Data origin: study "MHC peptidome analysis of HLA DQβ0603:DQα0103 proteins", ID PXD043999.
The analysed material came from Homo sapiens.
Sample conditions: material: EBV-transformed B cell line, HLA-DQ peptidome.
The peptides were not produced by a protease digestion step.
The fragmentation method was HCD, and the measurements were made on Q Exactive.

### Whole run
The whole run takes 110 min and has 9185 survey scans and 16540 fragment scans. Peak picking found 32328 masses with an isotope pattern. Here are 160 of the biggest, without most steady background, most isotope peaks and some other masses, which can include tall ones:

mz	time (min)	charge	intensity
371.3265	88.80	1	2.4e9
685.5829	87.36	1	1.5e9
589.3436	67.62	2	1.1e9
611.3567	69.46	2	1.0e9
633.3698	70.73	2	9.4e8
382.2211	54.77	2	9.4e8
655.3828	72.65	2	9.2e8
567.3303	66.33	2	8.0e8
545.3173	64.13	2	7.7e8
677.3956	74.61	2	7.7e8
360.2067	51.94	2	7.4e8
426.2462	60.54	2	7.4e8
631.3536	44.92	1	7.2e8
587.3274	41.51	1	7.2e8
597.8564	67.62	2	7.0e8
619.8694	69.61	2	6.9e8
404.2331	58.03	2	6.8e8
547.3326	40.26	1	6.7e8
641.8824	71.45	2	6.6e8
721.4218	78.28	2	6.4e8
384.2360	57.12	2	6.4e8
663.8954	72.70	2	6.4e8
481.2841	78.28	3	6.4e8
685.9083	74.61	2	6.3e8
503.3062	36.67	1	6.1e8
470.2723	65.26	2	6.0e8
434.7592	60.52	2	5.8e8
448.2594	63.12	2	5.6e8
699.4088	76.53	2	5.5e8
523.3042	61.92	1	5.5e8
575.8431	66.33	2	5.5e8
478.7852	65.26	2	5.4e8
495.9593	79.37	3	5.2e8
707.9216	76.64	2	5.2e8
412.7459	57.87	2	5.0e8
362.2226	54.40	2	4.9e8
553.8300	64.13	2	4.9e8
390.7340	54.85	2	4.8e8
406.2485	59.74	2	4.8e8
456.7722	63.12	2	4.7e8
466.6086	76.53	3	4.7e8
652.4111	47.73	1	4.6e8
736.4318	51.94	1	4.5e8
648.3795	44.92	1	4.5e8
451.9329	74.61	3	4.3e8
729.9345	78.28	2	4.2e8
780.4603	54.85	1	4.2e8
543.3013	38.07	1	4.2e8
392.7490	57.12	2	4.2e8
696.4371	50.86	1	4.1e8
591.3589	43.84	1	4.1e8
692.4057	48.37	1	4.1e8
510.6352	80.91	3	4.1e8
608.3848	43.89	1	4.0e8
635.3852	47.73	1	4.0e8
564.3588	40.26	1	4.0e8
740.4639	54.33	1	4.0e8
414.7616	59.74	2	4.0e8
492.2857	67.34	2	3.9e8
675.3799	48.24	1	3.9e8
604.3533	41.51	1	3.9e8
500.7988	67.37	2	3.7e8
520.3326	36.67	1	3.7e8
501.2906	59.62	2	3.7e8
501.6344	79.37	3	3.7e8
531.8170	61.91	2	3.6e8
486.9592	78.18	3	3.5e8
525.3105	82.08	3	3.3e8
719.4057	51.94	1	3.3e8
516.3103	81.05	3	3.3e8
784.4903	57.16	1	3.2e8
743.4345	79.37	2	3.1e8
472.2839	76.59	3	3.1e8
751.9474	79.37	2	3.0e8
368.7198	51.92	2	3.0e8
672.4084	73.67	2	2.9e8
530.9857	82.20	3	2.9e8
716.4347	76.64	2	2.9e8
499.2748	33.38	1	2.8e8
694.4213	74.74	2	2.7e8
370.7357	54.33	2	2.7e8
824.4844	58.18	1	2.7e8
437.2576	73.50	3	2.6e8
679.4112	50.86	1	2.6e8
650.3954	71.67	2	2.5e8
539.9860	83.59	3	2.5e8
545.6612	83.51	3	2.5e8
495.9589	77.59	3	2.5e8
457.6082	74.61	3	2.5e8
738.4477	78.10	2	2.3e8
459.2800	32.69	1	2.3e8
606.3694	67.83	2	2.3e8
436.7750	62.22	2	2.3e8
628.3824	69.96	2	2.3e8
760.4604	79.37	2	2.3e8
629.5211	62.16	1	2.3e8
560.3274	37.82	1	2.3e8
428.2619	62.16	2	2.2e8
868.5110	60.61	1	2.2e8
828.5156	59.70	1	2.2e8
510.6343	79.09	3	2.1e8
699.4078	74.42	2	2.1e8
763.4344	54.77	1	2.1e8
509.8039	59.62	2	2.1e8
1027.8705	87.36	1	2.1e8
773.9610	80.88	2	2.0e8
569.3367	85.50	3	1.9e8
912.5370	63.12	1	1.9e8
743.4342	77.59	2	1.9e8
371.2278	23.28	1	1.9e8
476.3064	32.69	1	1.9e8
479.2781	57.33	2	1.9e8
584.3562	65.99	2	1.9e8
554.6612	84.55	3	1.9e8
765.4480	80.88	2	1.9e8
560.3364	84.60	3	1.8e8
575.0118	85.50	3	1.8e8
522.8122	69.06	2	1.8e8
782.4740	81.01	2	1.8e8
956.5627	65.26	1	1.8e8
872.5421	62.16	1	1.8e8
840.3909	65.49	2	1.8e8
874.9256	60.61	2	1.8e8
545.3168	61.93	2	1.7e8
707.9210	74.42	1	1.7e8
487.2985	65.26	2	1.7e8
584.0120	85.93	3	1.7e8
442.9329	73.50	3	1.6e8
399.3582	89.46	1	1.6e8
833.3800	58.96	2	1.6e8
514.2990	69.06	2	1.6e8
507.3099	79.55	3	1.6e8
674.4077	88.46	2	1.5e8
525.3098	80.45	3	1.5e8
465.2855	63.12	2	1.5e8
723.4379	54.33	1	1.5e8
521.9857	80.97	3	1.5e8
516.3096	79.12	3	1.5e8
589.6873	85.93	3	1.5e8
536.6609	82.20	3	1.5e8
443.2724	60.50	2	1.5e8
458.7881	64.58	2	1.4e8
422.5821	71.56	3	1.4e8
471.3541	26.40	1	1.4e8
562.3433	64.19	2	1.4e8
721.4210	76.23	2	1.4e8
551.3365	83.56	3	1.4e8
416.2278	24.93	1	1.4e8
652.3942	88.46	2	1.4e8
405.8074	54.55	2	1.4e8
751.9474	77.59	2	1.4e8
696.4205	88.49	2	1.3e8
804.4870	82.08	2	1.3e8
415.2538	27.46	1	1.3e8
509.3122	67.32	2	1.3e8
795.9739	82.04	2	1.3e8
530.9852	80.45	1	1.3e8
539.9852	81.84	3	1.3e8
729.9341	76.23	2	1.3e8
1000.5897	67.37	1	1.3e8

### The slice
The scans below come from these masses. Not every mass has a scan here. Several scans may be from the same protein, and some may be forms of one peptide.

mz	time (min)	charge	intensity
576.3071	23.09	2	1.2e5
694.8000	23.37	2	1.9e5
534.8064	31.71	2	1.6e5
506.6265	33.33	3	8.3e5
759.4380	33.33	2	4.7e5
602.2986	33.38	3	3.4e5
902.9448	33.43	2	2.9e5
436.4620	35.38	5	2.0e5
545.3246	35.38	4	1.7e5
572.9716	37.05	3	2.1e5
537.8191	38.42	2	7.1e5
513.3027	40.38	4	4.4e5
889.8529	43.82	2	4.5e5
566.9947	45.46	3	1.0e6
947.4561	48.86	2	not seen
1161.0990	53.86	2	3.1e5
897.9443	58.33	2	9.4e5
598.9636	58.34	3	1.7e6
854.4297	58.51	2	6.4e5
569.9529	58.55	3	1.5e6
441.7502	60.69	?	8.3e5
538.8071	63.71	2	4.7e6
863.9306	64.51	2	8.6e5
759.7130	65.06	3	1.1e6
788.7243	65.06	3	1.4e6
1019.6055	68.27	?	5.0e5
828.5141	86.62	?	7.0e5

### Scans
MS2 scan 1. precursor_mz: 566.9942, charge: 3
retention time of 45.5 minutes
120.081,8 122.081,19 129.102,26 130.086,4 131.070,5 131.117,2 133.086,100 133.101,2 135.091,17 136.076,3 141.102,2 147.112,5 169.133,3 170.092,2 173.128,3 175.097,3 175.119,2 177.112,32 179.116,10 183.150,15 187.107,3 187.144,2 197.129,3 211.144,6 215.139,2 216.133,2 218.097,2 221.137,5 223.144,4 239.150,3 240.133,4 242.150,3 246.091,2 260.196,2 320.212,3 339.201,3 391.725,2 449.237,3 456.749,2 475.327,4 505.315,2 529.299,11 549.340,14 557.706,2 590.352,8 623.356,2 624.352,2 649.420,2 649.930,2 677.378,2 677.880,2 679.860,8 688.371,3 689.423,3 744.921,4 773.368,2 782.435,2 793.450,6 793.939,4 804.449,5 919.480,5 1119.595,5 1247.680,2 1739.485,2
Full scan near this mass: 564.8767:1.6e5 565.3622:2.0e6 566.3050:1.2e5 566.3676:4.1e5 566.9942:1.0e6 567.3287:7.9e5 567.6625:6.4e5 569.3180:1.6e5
Suggested sequence: LPIQKSIDDVDSKLK
Estimated probability: 0.99
Annotation:
ion	m/z
y1	147.112
y2	260.196
y4	475.327
y5	590.352
y6	689.423
y7	804.449
y8	919.480
y10	1119.595
y11	1247.680
y11^2	624.352
y12^2	688.371
y13^2	744.921
y14^2	793.450
y14^3	529.299
b2	211.144
y1-H2O	129.102
y1-NH3	130.086
y12-NH3^2	679.860
a2	183.150
internal-PIQ	339.201

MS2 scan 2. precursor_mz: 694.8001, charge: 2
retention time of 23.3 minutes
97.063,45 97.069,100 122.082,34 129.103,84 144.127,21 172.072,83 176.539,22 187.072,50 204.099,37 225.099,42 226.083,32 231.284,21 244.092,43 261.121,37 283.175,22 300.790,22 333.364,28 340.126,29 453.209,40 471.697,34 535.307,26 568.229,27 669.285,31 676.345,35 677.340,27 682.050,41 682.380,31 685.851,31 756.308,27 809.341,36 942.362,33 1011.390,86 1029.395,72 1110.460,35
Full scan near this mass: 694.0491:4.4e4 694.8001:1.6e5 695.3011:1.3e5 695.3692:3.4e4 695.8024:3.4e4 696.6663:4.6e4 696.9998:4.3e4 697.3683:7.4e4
Suggested sequence: SHDLDTSADSVGNA
Estimated probability: 0.99
Annotation:
ion	m/z
y2	204.099
y3	261.121
b2	225.099
b3	340.126
b4	453.209
b5	568.229
b6	669.285
b7	756.308
b9	942.362
b9^2	471.697
b10	1029.395
y2-NH3	187.072
y3-NH3	244.092
b8-H2O	809.341
b10-H2O	1011.390
b11-H2O	1110.460
internal-GN	172.072

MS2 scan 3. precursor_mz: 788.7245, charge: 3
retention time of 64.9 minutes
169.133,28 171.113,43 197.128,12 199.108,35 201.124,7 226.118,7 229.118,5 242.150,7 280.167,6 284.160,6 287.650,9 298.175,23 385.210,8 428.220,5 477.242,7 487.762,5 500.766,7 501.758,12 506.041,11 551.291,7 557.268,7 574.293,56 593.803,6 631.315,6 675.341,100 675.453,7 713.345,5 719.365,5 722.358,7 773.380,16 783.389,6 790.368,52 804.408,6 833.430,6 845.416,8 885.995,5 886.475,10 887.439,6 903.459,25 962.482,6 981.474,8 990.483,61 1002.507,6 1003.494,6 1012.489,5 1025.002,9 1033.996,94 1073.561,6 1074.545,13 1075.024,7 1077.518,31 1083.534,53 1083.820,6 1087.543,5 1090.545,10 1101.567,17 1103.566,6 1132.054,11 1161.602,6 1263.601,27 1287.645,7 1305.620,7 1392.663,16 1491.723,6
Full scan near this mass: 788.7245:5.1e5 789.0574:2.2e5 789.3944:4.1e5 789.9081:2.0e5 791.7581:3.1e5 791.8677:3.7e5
Suggested sequence: TPVSGQERFVWSSLDTPSQRS
Estimated probability: 0.99
Annotation:
ion	m/z
y4	477.242
y5	574.293
y5^2	287.650
y6	675.341
y7	790.368
y8	903.459
y9	990.483
y10	1077.518
y11	1263.601
y14^2	833.430
y18^2	1033.996
y19^2	1083.534
y20^2	1132.054
b2	199.108
b3	298.175
b4	385.210
b8^2	428.220
b9	1002.507
b9^2	501.758
b10	1101.567
b10^2	551.291
b11	1287.645
b15^2	845.416
y5-NH3	557.268
y13-H2O	1491.723
y17-H2O^2	981.474
y18-H2O^2	1025.002
y19-H2O^2	1074.545
y19-NH3^2	1075.024
b3-H2O	280.167
b13-H2O^2	722.358
b16-NH3^2	887.439
a2	171.113
internal-PV-CO	169.133
internal-PV	197.128
internal-SL	201.124
internal-LD	229.118
internal-PVS	284.160

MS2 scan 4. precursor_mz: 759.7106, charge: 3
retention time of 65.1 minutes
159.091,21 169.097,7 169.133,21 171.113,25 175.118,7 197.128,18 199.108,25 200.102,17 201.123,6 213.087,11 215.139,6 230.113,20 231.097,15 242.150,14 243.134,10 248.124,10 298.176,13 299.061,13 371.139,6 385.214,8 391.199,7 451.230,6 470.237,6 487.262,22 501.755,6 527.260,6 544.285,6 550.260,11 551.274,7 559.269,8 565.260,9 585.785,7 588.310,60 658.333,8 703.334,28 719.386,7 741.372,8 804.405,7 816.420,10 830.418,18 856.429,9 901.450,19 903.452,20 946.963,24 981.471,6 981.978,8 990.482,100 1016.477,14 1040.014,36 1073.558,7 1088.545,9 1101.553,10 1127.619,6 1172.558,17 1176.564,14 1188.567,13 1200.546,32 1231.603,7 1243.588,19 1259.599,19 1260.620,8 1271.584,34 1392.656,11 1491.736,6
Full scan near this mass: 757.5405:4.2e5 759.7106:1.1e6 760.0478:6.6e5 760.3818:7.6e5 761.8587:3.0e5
Relative to scan 3, this peptide measures about 87.04 Da lighter. The peaks in common include that scan's b2, b3 and b9^2. Shifted by that mass: that scan's y5 to 487.262 (y4 here), y6 to 588.310 (y5 here), y7 to 703.334 (y6 here), y8 to 816.420 (y7 here), y9 to 903.452 (y8 here).
Suggested sequence: TPVSGQERFVWSSLDTPSQR
Estimated probability: 0.99
Annotation:
ion	m/z
y1	175.118
y4	487.262
y5	588.310
y6	703.334
y7	816.420
y8	903.452
y9	990.482
y10	1176.564
y16^2	946.963
y18^2	1040.014
y19^2	1088.545
b2	199.108
b3	298.176
b9^2	501.755
y4-NH3	470.237
y17-H2O^2	981.471
a2	171.113
internal-PV-CO	169.133
internal-PV	197.128
internal-SL	201.123
Imm-W	159.091
y17-H2O^2 isotope	981.978

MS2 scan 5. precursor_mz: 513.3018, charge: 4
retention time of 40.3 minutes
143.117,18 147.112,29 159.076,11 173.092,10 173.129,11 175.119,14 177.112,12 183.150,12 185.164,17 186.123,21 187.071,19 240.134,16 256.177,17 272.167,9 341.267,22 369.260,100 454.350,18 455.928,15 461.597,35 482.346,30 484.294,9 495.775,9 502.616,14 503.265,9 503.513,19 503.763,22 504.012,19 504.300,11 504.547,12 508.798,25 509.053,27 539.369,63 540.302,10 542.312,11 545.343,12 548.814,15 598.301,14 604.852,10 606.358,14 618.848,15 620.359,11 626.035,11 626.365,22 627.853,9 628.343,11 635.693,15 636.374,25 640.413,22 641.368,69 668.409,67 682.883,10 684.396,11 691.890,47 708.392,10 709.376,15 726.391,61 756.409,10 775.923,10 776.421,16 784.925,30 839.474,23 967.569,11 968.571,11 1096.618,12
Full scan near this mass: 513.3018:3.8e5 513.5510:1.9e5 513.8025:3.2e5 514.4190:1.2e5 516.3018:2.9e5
Suggested sequence: RVLLGETGKEKLPRYYK
Estimated probability: 0.99
Annotation:
ion	m/z
y1	147.112
y5	726.391
y6	839.474
y7	967.569
y7^2	484.294
y8	1096.618
y8^2	548.814
y10^2	641.368
y11^2	691.890
y11^3	461.597
y12^2	756.409
y13^2	784.925
b2	256.177
b3	369.260
b4	482.346
b5	539.369
b6	668.409
b10^2	542.312
b11^2	606.358
y5-NH3	709.376
y8-NH3^2	540.302
y11-H2O^2	682.883
y13-H2O^2	775.923
y13-NH3^2	776.421
a3	341.267
a4	454.350
a6	640.413
precursor-H2O^4	508.798
internal-TG	159.076
internal-GK	186.123
internal-GE	187.071
precursor-H2O^4 isotope	509.053
y7 isotope	968.571

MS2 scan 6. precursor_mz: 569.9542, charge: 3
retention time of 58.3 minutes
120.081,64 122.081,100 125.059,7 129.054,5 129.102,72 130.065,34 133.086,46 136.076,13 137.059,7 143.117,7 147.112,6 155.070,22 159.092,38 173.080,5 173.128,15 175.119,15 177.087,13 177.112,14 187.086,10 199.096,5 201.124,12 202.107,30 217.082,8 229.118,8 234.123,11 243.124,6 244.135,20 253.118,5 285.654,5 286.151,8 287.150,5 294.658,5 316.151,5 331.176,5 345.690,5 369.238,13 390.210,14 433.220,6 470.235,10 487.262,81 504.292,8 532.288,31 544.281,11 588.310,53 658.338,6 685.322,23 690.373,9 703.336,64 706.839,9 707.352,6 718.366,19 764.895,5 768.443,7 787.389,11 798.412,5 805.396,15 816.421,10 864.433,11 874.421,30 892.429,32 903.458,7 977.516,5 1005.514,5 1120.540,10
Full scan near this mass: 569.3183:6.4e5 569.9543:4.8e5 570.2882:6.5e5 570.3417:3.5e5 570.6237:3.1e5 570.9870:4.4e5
Relative to scan 4, the neutral mass is about 569.27 Da lighter. Recurring here: that scan's y1, y4, y5, y6, y7 and y8.
Suggested sequence: ERFVWSSLDTPSQR
Estimated probability: 0.99
Annotation:
ion	m/z
y1	175.119
y3	390.210
y4	487.262
y4^2	244.135
y5	588.310
y5^2	294.658
y6	703.336
y7	816.421
y8	903.458
b2	286.151
b3	433.220
b4	532.288
b5	718.366
b6	805.396
b7	892.429
b8	1005.514
b9	1120.540
y4-NH3	470.235
y5-H2O^2	285.654
y6-H2O	685.322
y7-H2O	798.412
b6-H2O	787.389
b7-H2O	874.421
a4	504.292
a5	690.373
a7	864.433
a8	977.516
internal-SL-CO	173.128
internal-SL	201.124
internal-DT	217.082
internal-LD	229.118
internal-SLD	316.151
Imm-F	120.081
Imm-W	159.092

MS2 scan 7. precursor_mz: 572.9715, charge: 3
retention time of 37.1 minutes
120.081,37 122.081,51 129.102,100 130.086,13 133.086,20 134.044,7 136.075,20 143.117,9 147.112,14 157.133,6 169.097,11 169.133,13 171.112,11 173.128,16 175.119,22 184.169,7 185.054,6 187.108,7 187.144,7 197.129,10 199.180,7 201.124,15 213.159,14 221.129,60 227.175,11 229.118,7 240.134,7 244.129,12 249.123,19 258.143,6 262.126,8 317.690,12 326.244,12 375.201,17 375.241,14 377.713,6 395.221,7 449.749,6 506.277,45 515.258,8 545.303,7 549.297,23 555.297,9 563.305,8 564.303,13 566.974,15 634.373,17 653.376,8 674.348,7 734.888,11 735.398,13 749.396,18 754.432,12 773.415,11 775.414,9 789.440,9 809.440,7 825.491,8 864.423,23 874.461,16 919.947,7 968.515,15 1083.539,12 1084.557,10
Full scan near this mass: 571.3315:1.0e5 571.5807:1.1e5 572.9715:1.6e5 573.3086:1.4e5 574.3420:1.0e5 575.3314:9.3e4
Suggested sequence: APNRTITVDDKMSLR
Estimated probability: 0.99
Annotation:
ion	m/z
y1	175.119
y4	506.277
y5	634.373
y5^2	317.690
y6	749.396
y6^2	375.201
y7	864.423
y14^3	549.297
b2	169.097
b6	653.376
b7^2	377.713
b9	968.515
b10	1083.539
precursor-H2O^3	566.974

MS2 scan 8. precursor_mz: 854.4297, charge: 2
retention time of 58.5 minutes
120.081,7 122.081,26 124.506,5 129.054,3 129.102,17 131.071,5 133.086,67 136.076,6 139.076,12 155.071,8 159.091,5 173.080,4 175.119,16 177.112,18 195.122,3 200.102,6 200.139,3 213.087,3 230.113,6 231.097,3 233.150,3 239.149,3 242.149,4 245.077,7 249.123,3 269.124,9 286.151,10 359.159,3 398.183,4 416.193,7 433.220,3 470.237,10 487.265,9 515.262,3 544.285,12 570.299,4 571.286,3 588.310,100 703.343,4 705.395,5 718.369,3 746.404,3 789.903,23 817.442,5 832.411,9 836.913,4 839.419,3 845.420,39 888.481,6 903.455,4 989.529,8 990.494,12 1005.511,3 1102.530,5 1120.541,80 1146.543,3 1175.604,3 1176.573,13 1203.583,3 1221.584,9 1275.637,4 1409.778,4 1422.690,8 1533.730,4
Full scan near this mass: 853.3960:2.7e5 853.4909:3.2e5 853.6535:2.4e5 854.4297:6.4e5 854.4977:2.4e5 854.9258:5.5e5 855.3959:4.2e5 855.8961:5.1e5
Same neutral mass as scan 6, at another charge and at about the same time. The peaks in common include that scan's b5, b8, b9, y1, y4, y5, y6 and y8.
Suggested sequence: ERFVWSSLDTPSQR
Estimated probability: 0.99
Annotation:
ion	m/z
y1	175.119
y4	487.265
y5	588.310
y6	703.343
y8	903.455
y9	990.494
y10	1176.573
y11	1275.637
y12	1422.690
y13^2	789.903
b2	286.151
b3	433.220
b5	718.369
b8	1005.511
b9	1120.541
b10	1221.584
b13	1533.730
y4-NH3	470.237
y5-H2O	570.299
y5-NH3	571.286
b2-NH3	269.124
b3-NH3	416.193
b4-NH3	515.262
b9-H2O	1102.530
b10-H2O	1203.583
precursor-H2O^2	845.420
Imm-F	120.081
Imm-W	159.091

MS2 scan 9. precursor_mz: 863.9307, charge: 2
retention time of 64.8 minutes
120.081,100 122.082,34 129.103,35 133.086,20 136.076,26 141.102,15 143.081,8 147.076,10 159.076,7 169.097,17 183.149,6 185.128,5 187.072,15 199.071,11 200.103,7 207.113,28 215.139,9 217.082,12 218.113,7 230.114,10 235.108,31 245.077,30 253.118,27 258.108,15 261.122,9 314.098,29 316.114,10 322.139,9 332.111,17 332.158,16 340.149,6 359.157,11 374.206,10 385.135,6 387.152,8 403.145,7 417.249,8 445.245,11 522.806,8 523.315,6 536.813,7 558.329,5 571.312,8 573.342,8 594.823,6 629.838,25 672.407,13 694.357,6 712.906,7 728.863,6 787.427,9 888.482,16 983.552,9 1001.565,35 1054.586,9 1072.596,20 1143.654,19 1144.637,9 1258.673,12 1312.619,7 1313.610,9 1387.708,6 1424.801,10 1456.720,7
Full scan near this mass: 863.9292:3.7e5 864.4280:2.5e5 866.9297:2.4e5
Suggested sequence: APYLKVDTIAADESFS
Estimated probability: 0.99
Annotation:
ion	m/z
y2	253.118
y3	340.149
b2	169.097
b3	332.158
b4	445.245
b5	573.342
b6	672.407
b7	787.427
b8	888.482
b9	1001.565
b10	1072.596
b10^2	536.813
b11	1143.654
b12	1258.673
b12^2	629.838
b13	1387.708
b13^2	694.357
y2-H2O	235.108
y3-H2O	322.139
b9-H2O	983.552
b10-H2O	1054.586
b14-H2O	1456.720
b14-H2O^2	728.863
a2	141.102
a4	417.249
internal-AA	143.081
internal-AD-CO	159.076
internal-IA	185.128
internal-AD	187.072
internal-DT-H2O	199.071
internal-TI	215.139
internal-DT	217.082
internal-DE	245.077
internal-AAD	258.108
internal-PY	261.122
internal-DES-H2O	314.098
internal-ADE	316.114
internal-DES	332.111
internal-PYL	374.206
internal-AADE	387.152
internal-ADES	403.145
Imm-F	120.081
Imm-Y	136.076

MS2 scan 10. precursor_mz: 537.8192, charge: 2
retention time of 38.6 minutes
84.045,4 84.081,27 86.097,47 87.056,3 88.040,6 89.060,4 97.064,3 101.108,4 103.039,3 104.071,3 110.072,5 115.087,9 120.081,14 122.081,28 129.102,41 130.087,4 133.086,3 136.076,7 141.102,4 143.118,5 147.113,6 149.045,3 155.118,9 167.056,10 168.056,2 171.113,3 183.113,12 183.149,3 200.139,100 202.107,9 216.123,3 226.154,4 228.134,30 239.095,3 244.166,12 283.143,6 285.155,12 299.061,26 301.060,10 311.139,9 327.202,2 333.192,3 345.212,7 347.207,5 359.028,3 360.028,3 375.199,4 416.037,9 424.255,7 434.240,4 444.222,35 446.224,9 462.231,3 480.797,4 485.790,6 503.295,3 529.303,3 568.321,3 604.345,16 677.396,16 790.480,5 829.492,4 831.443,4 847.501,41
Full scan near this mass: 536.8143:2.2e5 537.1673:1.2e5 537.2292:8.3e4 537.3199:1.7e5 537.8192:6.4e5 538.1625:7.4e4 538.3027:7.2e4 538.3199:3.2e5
Suggested sequence: NIGLGFKTPK
Estimated probability: 0.95
Annotation:
ion	m/z
y1	147.113
y2	244.166
y3	345.212
y6	677.396
y7	790.480
y8	847.501
y8^2	424.255
y9^2	480.797
b2	228.134
b3	285.155
y1-H2O	129.102
y1-NH3	130.087
y2-H2O	226.154
y3-H2O	327.202
y8-H2O	829.492
a1	87.056
a2	200.139
precursor-NH3^2	529.303
internal-IG-CO	143.118
internal-IG	171.113
internal-GFK	333.192
internal-GLGF	375.199
internal-GFKT	434.240
Imm-K-NH3	84.081
Imm-L/I	86.097
Imm-K	101.108
Imm-F	120.081

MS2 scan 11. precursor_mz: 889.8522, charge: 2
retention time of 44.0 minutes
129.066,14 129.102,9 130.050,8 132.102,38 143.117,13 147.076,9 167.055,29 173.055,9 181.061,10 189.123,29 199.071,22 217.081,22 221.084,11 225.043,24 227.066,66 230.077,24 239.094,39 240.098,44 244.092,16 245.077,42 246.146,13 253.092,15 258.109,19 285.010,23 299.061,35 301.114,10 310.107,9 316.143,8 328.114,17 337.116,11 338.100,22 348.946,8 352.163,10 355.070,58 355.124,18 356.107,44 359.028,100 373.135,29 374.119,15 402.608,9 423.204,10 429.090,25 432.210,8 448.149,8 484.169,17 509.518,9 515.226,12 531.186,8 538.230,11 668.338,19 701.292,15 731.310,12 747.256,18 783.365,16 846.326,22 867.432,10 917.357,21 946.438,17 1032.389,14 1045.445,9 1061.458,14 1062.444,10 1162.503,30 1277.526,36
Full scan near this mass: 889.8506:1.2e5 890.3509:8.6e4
Suggested sequence: EDEQDTDYDHVADGGL
Estimated probability: 0.99
Annotation:
ion	m/z
y1	132.102
y2	189.123
y3	246.146
y5	432.210
y7	668.338
y8	783.365
y9	946.438
y10	1061.458
y11	1162.503
y12	1277.526
b2	245.077
b3	374.119
b2-H2O	227.066
b3-H2O	356.107
b4-H2O	484.169
a2	217.081
internal-DGG	230.077
internal-ADG	244.092
internal-ADGG	301.114
internal-DHV	352.163
internal-DEQ-H2O	355.124
internal-DEQ	373.135
internal-YDHV	515.226
internal-DYDH	531.186

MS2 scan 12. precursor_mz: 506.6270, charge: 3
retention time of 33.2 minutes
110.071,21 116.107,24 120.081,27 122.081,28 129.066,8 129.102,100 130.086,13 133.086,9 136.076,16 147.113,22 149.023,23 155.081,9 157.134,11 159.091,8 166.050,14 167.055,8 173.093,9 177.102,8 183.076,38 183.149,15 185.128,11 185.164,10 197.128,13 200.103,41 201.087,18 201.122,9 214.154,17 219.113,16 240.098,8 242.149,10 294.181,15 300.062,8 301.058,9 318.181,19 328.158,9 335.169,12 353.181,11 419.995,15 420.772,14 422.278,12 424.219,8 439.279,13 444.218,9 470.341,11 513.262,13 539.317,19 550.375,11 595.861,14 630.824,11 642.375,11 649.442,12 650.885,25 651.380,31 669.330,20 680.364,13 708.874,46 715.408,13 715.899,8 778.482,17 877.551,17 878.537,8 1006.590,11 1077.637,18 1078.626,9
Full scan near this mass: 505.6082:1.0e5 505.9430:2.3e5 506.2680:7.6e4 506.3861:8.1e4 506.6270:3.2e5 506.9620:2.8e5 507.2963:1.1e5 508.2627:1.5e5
Suggested sequence: AQQLAEVEVKKFK
Estimated probability: 0.99
Annotation:
ion	m/z
y1	147.113
y2	294.181
y3	422.278
y4	550.375
y5	649.442
y6	778.482
y7	877.551
y7^2	439.279
y8	1006.590
y9	1077.637
y9^2	539.317
y10^2	595.861
b2	200.103
b3	328.158
y1-H2O	129.102
y1-NH3	130.086
y11-H2O^2	650.885
y11-NH3^2	651.380
y12-NH3^2	715.408
b2-NH3	183.076
b4-NH3	424.219
Imm-F	120.081

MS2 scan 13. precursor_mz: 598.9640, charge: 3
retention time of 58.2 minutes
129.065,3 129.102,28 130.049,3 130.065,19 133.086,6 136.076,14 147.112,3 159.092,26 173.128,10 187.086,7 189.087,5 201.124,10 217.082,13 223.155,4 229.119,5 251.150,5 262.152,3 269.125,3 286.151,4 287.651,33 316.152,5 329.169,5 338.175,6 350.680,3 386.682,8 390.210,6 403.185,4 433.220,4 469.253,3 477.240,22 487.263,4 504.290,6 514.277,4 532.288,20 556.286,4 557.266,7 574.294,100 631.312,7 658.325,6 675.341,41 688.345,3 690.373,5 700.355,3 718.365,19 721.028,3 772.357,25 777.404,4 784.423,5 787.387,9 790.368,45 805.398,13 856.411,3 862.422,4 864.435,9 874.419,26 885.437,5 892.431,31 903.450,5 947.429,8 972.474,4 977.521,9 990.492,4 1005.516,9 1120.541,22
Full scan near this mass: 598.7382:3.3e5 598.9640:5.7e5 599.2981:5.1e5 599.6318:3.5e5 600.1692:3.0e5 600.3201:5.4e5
Compared with scan 8, this peptide measures about 87.03 Da heavier. Shared peaks include scan 8's b2, b3, b5, b8 and b9. Shifted by that mass: scan 8's y1 to 262.152 (y2 here), y4 to 574.294 (y5 here), y5 to 675.341 (y6 here), y6 to 790.368 (y7 here), y8 to 990.492 (y9 here).
Suggested sequence: ERFVWSSLDTPSQRS
Estimated probability: 0.99
Annotation:
ion	m/z
y2	262.152
y3	390.210
y4	477.240
y5	574.294
y5^2	287.651
y6	675.341
y6^2	338.175
y7	790.368
y8	903.450
y9	990.492
b2	286.151
b3	433.220
b4	532.288
b5	718.365
b6	805.398
b7	892.431
b8	1005.516
b9	1120.541
y5-H2O	556.286
y5-NH3	557.266
y6-H2O^2	329.169
y7-H2O	772.357
y7-H2O^2	386.682
y8-H2O	885.437
y9-H2O	972.474
b2-NH3	269.125
b4-H2O	514.277
b5-H2O	700.355
b5-H2O^2	350.680
b6-H2O	787.387
b7-H2O	874.419
a4	504.290
a5	690.373
a6	777.404
a7	864.435
a8	977.521
internal-SL-CO	173.128
internal-DT-CO	189.087
internal-SL	201.124
internal-DT	217.082
internal-LD	229.119
internal-SLD	316.152
internal-SSLD	403.185
internal-PSQR	469.253
Imm-W	159.092

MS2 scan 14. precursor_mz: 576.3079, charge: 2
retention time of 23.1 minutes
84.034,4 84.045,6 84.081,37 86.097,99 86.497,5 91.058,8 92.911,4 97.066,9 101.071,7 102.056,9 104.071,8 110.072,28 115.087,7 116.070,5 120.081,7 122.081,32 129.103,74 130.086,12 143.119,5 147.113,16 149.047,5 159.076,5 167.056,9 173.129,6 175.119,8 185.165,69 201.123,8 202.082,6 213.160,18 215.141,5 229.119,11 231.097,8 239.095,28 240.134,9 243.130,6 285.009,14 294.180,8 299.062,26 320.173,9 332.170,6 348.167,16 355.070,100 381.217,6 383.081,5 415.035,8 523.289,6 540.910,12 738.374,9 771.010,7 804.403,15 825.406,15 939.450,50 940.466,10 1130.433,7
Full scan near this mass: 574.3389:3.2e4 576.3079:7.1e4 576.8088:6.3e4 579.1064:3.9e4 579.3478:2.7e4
Suggested sequence: IVNSAQTGSFK
Estimated probability: 0.85
Other candidates: none of these 0.15
Annotation:
ion	m/z
y1	147.113
y2	294.180
y3	381.217
y7	738.374
y8	825.406
y9	939.450
b2	213.160
y1-H2O	129.103
y1-NH3	130.086
a2	185.165
Imm-Q-NH3	84.045
Imm-K-NH3	84.081
Imm-L/I	86.097
Imm-Q	101.071
Imm-F	120.081

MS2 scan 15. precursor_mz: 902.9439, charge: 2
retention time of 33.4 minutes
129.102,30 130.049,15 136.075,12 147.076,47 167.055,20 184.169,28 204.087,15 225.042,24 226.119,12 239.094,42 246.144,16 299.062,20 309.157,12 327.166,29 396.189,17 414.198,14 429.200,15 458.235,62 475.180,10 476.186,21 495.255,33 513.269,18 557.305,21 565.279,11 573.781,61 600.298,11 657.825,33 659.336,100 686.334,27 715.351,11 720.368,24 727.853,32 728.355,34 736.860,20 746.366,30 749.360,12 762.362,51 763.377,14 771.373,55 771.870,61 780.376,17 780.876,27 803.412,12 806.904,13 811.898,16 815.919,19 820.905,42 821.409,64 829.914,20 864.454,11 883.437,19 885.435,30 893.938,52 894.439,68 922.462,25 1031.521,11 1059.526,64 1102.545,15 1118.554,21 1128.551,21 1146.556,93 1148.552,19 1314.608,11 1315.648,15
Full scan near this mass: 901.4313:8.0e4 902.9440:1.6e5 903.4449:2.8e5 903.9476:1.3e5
Suggested sequence: SRVDVYTTHSPAGTSVQ
Estimated probability: 0.99
Annotation:
ion	m/z
y1	147.076
y2	246.144
y7	659.336
y8	746.366
b4	458.235
b5	557.305
b6	720.368
b7	821.409
b8	922.462
b9	1059.526
b10	1146.556
b10^2	573.781
b12^2	657.825
b13^2	686.334
b14^2	736.860
b15^2	780.376
b16^2	829.914
y1-NH3	130.049
y8-H2O	728.355
b7-H2O	803.412
b10-H2O	1128.551
b14-H2O^2	727.853
b15-H2O^2	771.373
b15-NH3^2	771.870
b16-H2O^2	820.905
a9	1031.521
a10	1118.554
precursor-H2O^2	893.938
precursor-NH3^2	894.439
internal-PAG	226.119
internal-PAGT	327.166
internal-PAGTS	414.198
internal-PAGTSV	513.269
Imm-Y	136.075
b15^2 isotope	780.876

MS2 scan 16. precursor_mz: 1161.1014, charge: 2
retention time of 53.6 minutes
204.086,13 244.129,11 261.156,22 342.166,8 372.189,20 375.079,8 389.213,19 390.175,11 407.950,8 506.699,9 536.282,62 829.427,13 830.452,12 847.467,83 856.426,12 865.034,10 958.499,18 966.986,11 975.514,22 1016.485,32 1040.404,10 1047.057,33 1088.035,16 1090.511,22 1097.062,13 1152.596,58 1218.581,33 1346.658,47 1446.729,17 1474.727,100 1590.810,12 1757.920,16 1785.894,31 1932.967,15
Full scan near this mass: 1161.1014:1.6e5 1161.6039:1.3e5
Suggested sequence: (ac)-ADIQTERAYQKQPTIFQNK
Estimated probability: 0.99
Annotation:
ion	m/z
y2	261.156
y3	389.213
y4	536.282
y7	847.467
y8	975.514
y17^2	1047.057
b3	342.166
b7	856.426
b9	1090.511
b10	1218.581
b11	1346.658
b12	1474.727
b15	1785.894
b16	1932.967
b16^2	966.986
b18^2	1088.035
y2-NH3	244.129
y3-NH3	372.189
y7-NH3	830.452
y8-NH3	958.499
a12	1446.729
a15	1757.920
precursor-NH3^2	1152.596
internal-FQN	390.175

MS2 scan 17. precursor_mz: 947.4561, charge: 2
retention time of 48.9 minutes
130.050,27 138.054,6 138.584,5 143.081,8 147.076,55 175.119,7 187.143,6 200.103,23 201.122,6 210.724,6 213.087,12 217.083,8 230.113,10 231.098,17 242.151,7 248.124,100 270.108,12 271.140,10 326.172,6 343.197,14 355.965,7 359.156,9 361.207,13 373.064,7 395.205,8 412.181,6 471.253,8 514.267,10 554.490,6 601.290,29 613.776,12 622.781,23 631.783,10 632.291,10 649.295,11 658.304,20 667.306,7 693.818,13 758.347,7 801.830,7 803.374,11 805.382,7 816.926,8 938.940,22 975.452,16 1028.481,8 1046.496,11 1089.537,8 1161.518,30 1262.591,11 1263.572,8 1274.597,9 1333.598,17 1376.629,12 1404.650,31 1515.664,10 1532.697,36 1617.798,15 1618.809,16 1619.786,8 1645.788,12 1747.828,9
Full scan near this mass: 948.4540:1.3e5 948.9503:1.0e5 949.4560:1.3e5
Suggested sequence: not identified

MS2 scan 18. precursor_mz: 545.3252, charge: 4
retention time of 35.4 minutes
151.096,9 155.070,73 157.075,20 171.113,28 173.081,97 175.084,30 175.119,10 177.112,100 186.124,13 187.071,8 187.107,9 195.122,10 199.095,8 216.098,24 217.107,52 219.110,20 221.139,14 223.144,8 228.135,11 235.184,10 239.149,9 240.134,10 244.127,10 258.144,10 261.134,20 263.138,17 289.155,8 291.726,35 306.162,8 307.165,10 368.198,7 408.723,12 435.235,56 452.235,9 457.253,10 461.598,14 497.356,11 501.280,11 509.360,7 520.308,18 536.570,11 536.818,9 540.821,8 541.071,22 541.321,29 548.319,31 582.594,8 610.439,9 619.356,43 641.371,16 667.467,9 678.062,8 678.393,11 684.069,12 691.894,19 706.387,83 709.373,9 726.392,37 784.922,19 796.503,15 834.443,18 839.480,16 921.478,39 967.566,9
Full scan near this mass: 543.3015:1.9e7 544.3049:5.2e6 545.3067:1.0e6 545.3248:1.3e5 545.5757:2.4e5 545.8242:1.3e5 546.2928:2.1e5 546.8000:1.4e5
Against scan 5, this peptide measures about 128.09 Da heavier. Recurring here: that scan's y5, y6, y7, y10^2, y11^2, y11^3 and y13^2. Shifted by that mass: scan 5's b3 to 497.356 (b4 here), b4 to 610.439 (b5 here), b5 to 667.467 (b6 here), b6 to 796.503 (b7 here).
Suggested sequence: KRVLLGETGKEKLPRYYK
Estimated probability: 0.99
Annotation:
ion	m/z
y5	726.392
y6	839.480
y7	967.566
y10^2	641.371
y11^2	691.894
y11^3	461.598
y13^2	784.922
y17^3	684.069
b4	497.356
b5	610.439
b6	667.467
b7	796.503
b17^3	678.062
y5-NH3	709.373
precursor-H2O^4	540.821
precursor-NH3^4	541.071
precursor-NH3^4 isotope	541.321
b17^3 isotope	678.393

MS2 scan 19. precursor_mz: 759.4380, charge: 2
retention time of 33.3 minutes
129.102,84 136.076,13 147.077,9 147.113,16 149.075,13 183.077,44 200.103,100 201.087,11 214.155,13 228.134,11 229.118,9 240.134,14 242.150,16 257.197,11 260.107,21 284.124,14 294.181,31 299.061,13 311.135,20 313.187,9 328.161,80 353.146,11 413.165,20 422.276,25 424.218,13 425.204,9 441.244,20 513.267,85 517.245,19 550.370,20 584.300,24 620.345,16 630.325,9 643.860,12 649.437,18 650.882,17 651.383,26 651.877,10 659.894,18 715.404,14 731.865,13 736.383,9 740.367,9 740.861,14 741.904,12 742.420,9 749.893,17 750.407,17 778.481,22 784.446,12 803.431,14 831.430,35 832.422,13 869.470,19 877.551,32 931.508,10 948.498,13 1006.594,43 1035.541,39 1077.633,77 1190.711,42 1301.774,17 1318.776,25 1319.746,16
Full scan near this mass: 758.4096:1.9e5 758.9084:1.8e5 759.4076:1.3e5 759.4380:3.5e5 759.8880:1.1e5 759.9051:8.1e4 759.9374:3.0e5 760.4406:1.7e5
The same neutral mass as scan 12, in a different charge state and at about the same time. Recurring here: scan 12's y2, y3, y4, y5, y6, y7, y8 and y9.
Suggested sequence: AQQLAEVEVKKFK
Estimated probability: 0.99
Annotation:
ion	m/z
y1	147.113
y2	294.181
y3	422.276
y4	550.370
y5	649.437
y6	778.481
y7	877.551
y8	1006.594
y9	1077.633
y10	1190.711
y11	1318.776
y11^2	659.894
b2	200.103
b3	328.161
b4	441.244
y1-H2O	129.102
y11-H2O^2	650.882
y12-NH3^2	715.404
b2-NH3	183.077
b3-NH3	311.135
b4-NH3	424.218
internal-AE	201.087
internal-QL-CO	214.155
internal-EV	229.118
internal-QL	242.150
internal-KK	257.197
internal-QLA	313.187
y11-H2O^2 isotope	651.383

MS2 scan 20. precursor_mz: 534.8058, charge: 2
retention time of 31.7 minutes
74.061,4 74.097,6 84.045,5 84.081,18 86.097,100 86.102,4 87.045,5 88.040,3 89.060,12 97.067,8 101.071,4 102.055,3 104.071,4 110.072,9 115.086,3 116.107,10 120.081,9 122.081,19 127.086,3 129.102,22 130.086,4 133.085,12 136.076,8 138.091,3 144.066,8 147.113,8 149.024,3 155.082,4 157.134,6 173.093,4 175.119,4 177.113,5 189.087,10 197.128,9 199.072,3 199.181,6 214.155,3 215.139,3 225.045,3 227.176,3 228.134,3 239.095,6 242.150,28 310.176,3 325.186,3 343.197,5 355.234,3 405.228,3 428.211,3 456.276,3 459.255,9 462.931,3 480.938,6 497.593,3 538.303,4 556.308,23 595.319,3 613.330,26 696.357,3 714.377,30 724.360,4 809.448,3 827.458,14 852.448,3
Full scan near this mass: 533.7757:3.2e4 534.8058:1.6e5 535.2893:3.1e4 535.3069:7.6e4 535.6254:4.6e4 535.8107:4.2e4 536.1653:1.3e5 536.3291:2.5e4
Suggested sequence: GAILTGPPGTGK
Estimated probability: 0.95
Annotation:
ion	m/z
y1	147.113
y5	459.255
y6	556.308
y7	613.330
y8	714.377
y9	827.458
b3	242.150
b4	355.234
y1-H2O	129.102
y1-NH3	130.086
y6-H2O	538.303
y7-H2O	595.319
y9-H2O	809.448
y9-H2O^2	405.228
a2	101.071
a3	214.155
internal-GP-CO	127.086
internal-GP	155.082
internal-LT-H2O	197.128
internal-IL-CO	199.181
internal-LT	215.139
internal-IL	227.176
Imm-T	74.061
Imm-K-NH3	84.081
Imm-L/I	86.097

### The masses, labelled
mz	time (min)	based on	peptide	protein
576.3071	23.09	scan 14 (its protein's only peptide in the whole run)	IVNSAQTGSFK	ATP5MG (rests on one peptide)
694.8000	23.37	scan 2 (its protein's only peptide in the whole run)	SHDLDTSADSVGNA	PLD3 (rests on one peptide)
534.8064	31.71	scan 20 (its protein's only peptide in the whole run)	GAILTGPPGTGK	AFG3L2 (rests on one peptide)
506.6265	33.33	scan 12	AQQLAEVEVKKFK	MVP
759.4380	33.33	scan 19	AQQLAEVEVKKFK	MVP
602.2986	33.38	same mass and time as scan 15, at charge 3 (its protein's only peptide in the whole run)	SRVDVYTTHSPAGTSVQ	LIPA (rests on one peptide)
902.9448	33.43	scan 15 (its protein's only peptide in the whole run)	SRVDVYTTHSPAGTSVQ	LIPA (rests on one peptide)
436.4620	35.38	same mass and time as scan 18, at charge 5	KRVLLGETGKEKLPRYYK	RPS11
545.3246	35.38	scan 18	KRVLLGETGKEKLPRYYK	RPS11
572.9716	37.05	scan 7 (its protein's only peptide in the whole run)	APNRTITVDDKMSLR	JAK1 (rests on one peptide)
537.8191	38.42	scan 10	NIGLGFKTPK	RPS11
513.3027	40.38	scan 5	RVLLGETGKEKLPRYYK	RPS11
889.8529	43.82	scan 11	EDEQDTDYDHVADGGL	PTPRCAP
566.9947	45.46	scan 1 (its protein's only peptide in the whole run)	LPIQKSIDDVDSKLK	PLD1 (rests on one peptide)
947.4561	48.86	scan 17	no label	-
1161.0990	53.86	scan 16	(ac)-ADIQTERAYQKQPTIFQNK	RPS11
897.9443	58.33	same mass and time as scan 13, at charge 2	ERFVWSSLDTPSQRS	LAG3
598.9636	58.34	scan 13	ERFVWSSLDTPSQRS	LAG3
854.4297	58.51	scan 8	ERFVWSSLDTPSQR	LAG3
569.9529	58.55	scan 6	ERFVWSSLDTPSQR	LAG3
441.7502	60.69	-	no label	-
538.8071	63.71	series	likely a PEG-type polymer or detergent, one of a series 44.026 Da apart in neutral mass	-
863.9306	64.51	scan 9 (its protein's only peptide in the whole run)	APYLKVDTIAADESFS	EPHB1 (rests on one peptide)
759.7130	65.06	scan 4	TPVSGQERFVWSSLDTPSQR	LAG3
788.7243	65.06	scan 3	TPVSGQERFVWSSLDTPSQRS	LAG3
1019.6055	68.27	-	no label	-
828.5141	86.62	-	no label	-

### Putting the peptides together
- Scans 3, 4, 6, 8 and 13: 4 peptides of Lymphocyte activation gene 3 protein (LAG3, P18627). These scans cover residues 372-392 of its 525 residues.
- Scans 5, 10, 16 and 18: 4 peptides of Small ribosomal subunit protein uS17 (RPS11, P62280). These scans cover residues 2-48 of its 158 residues.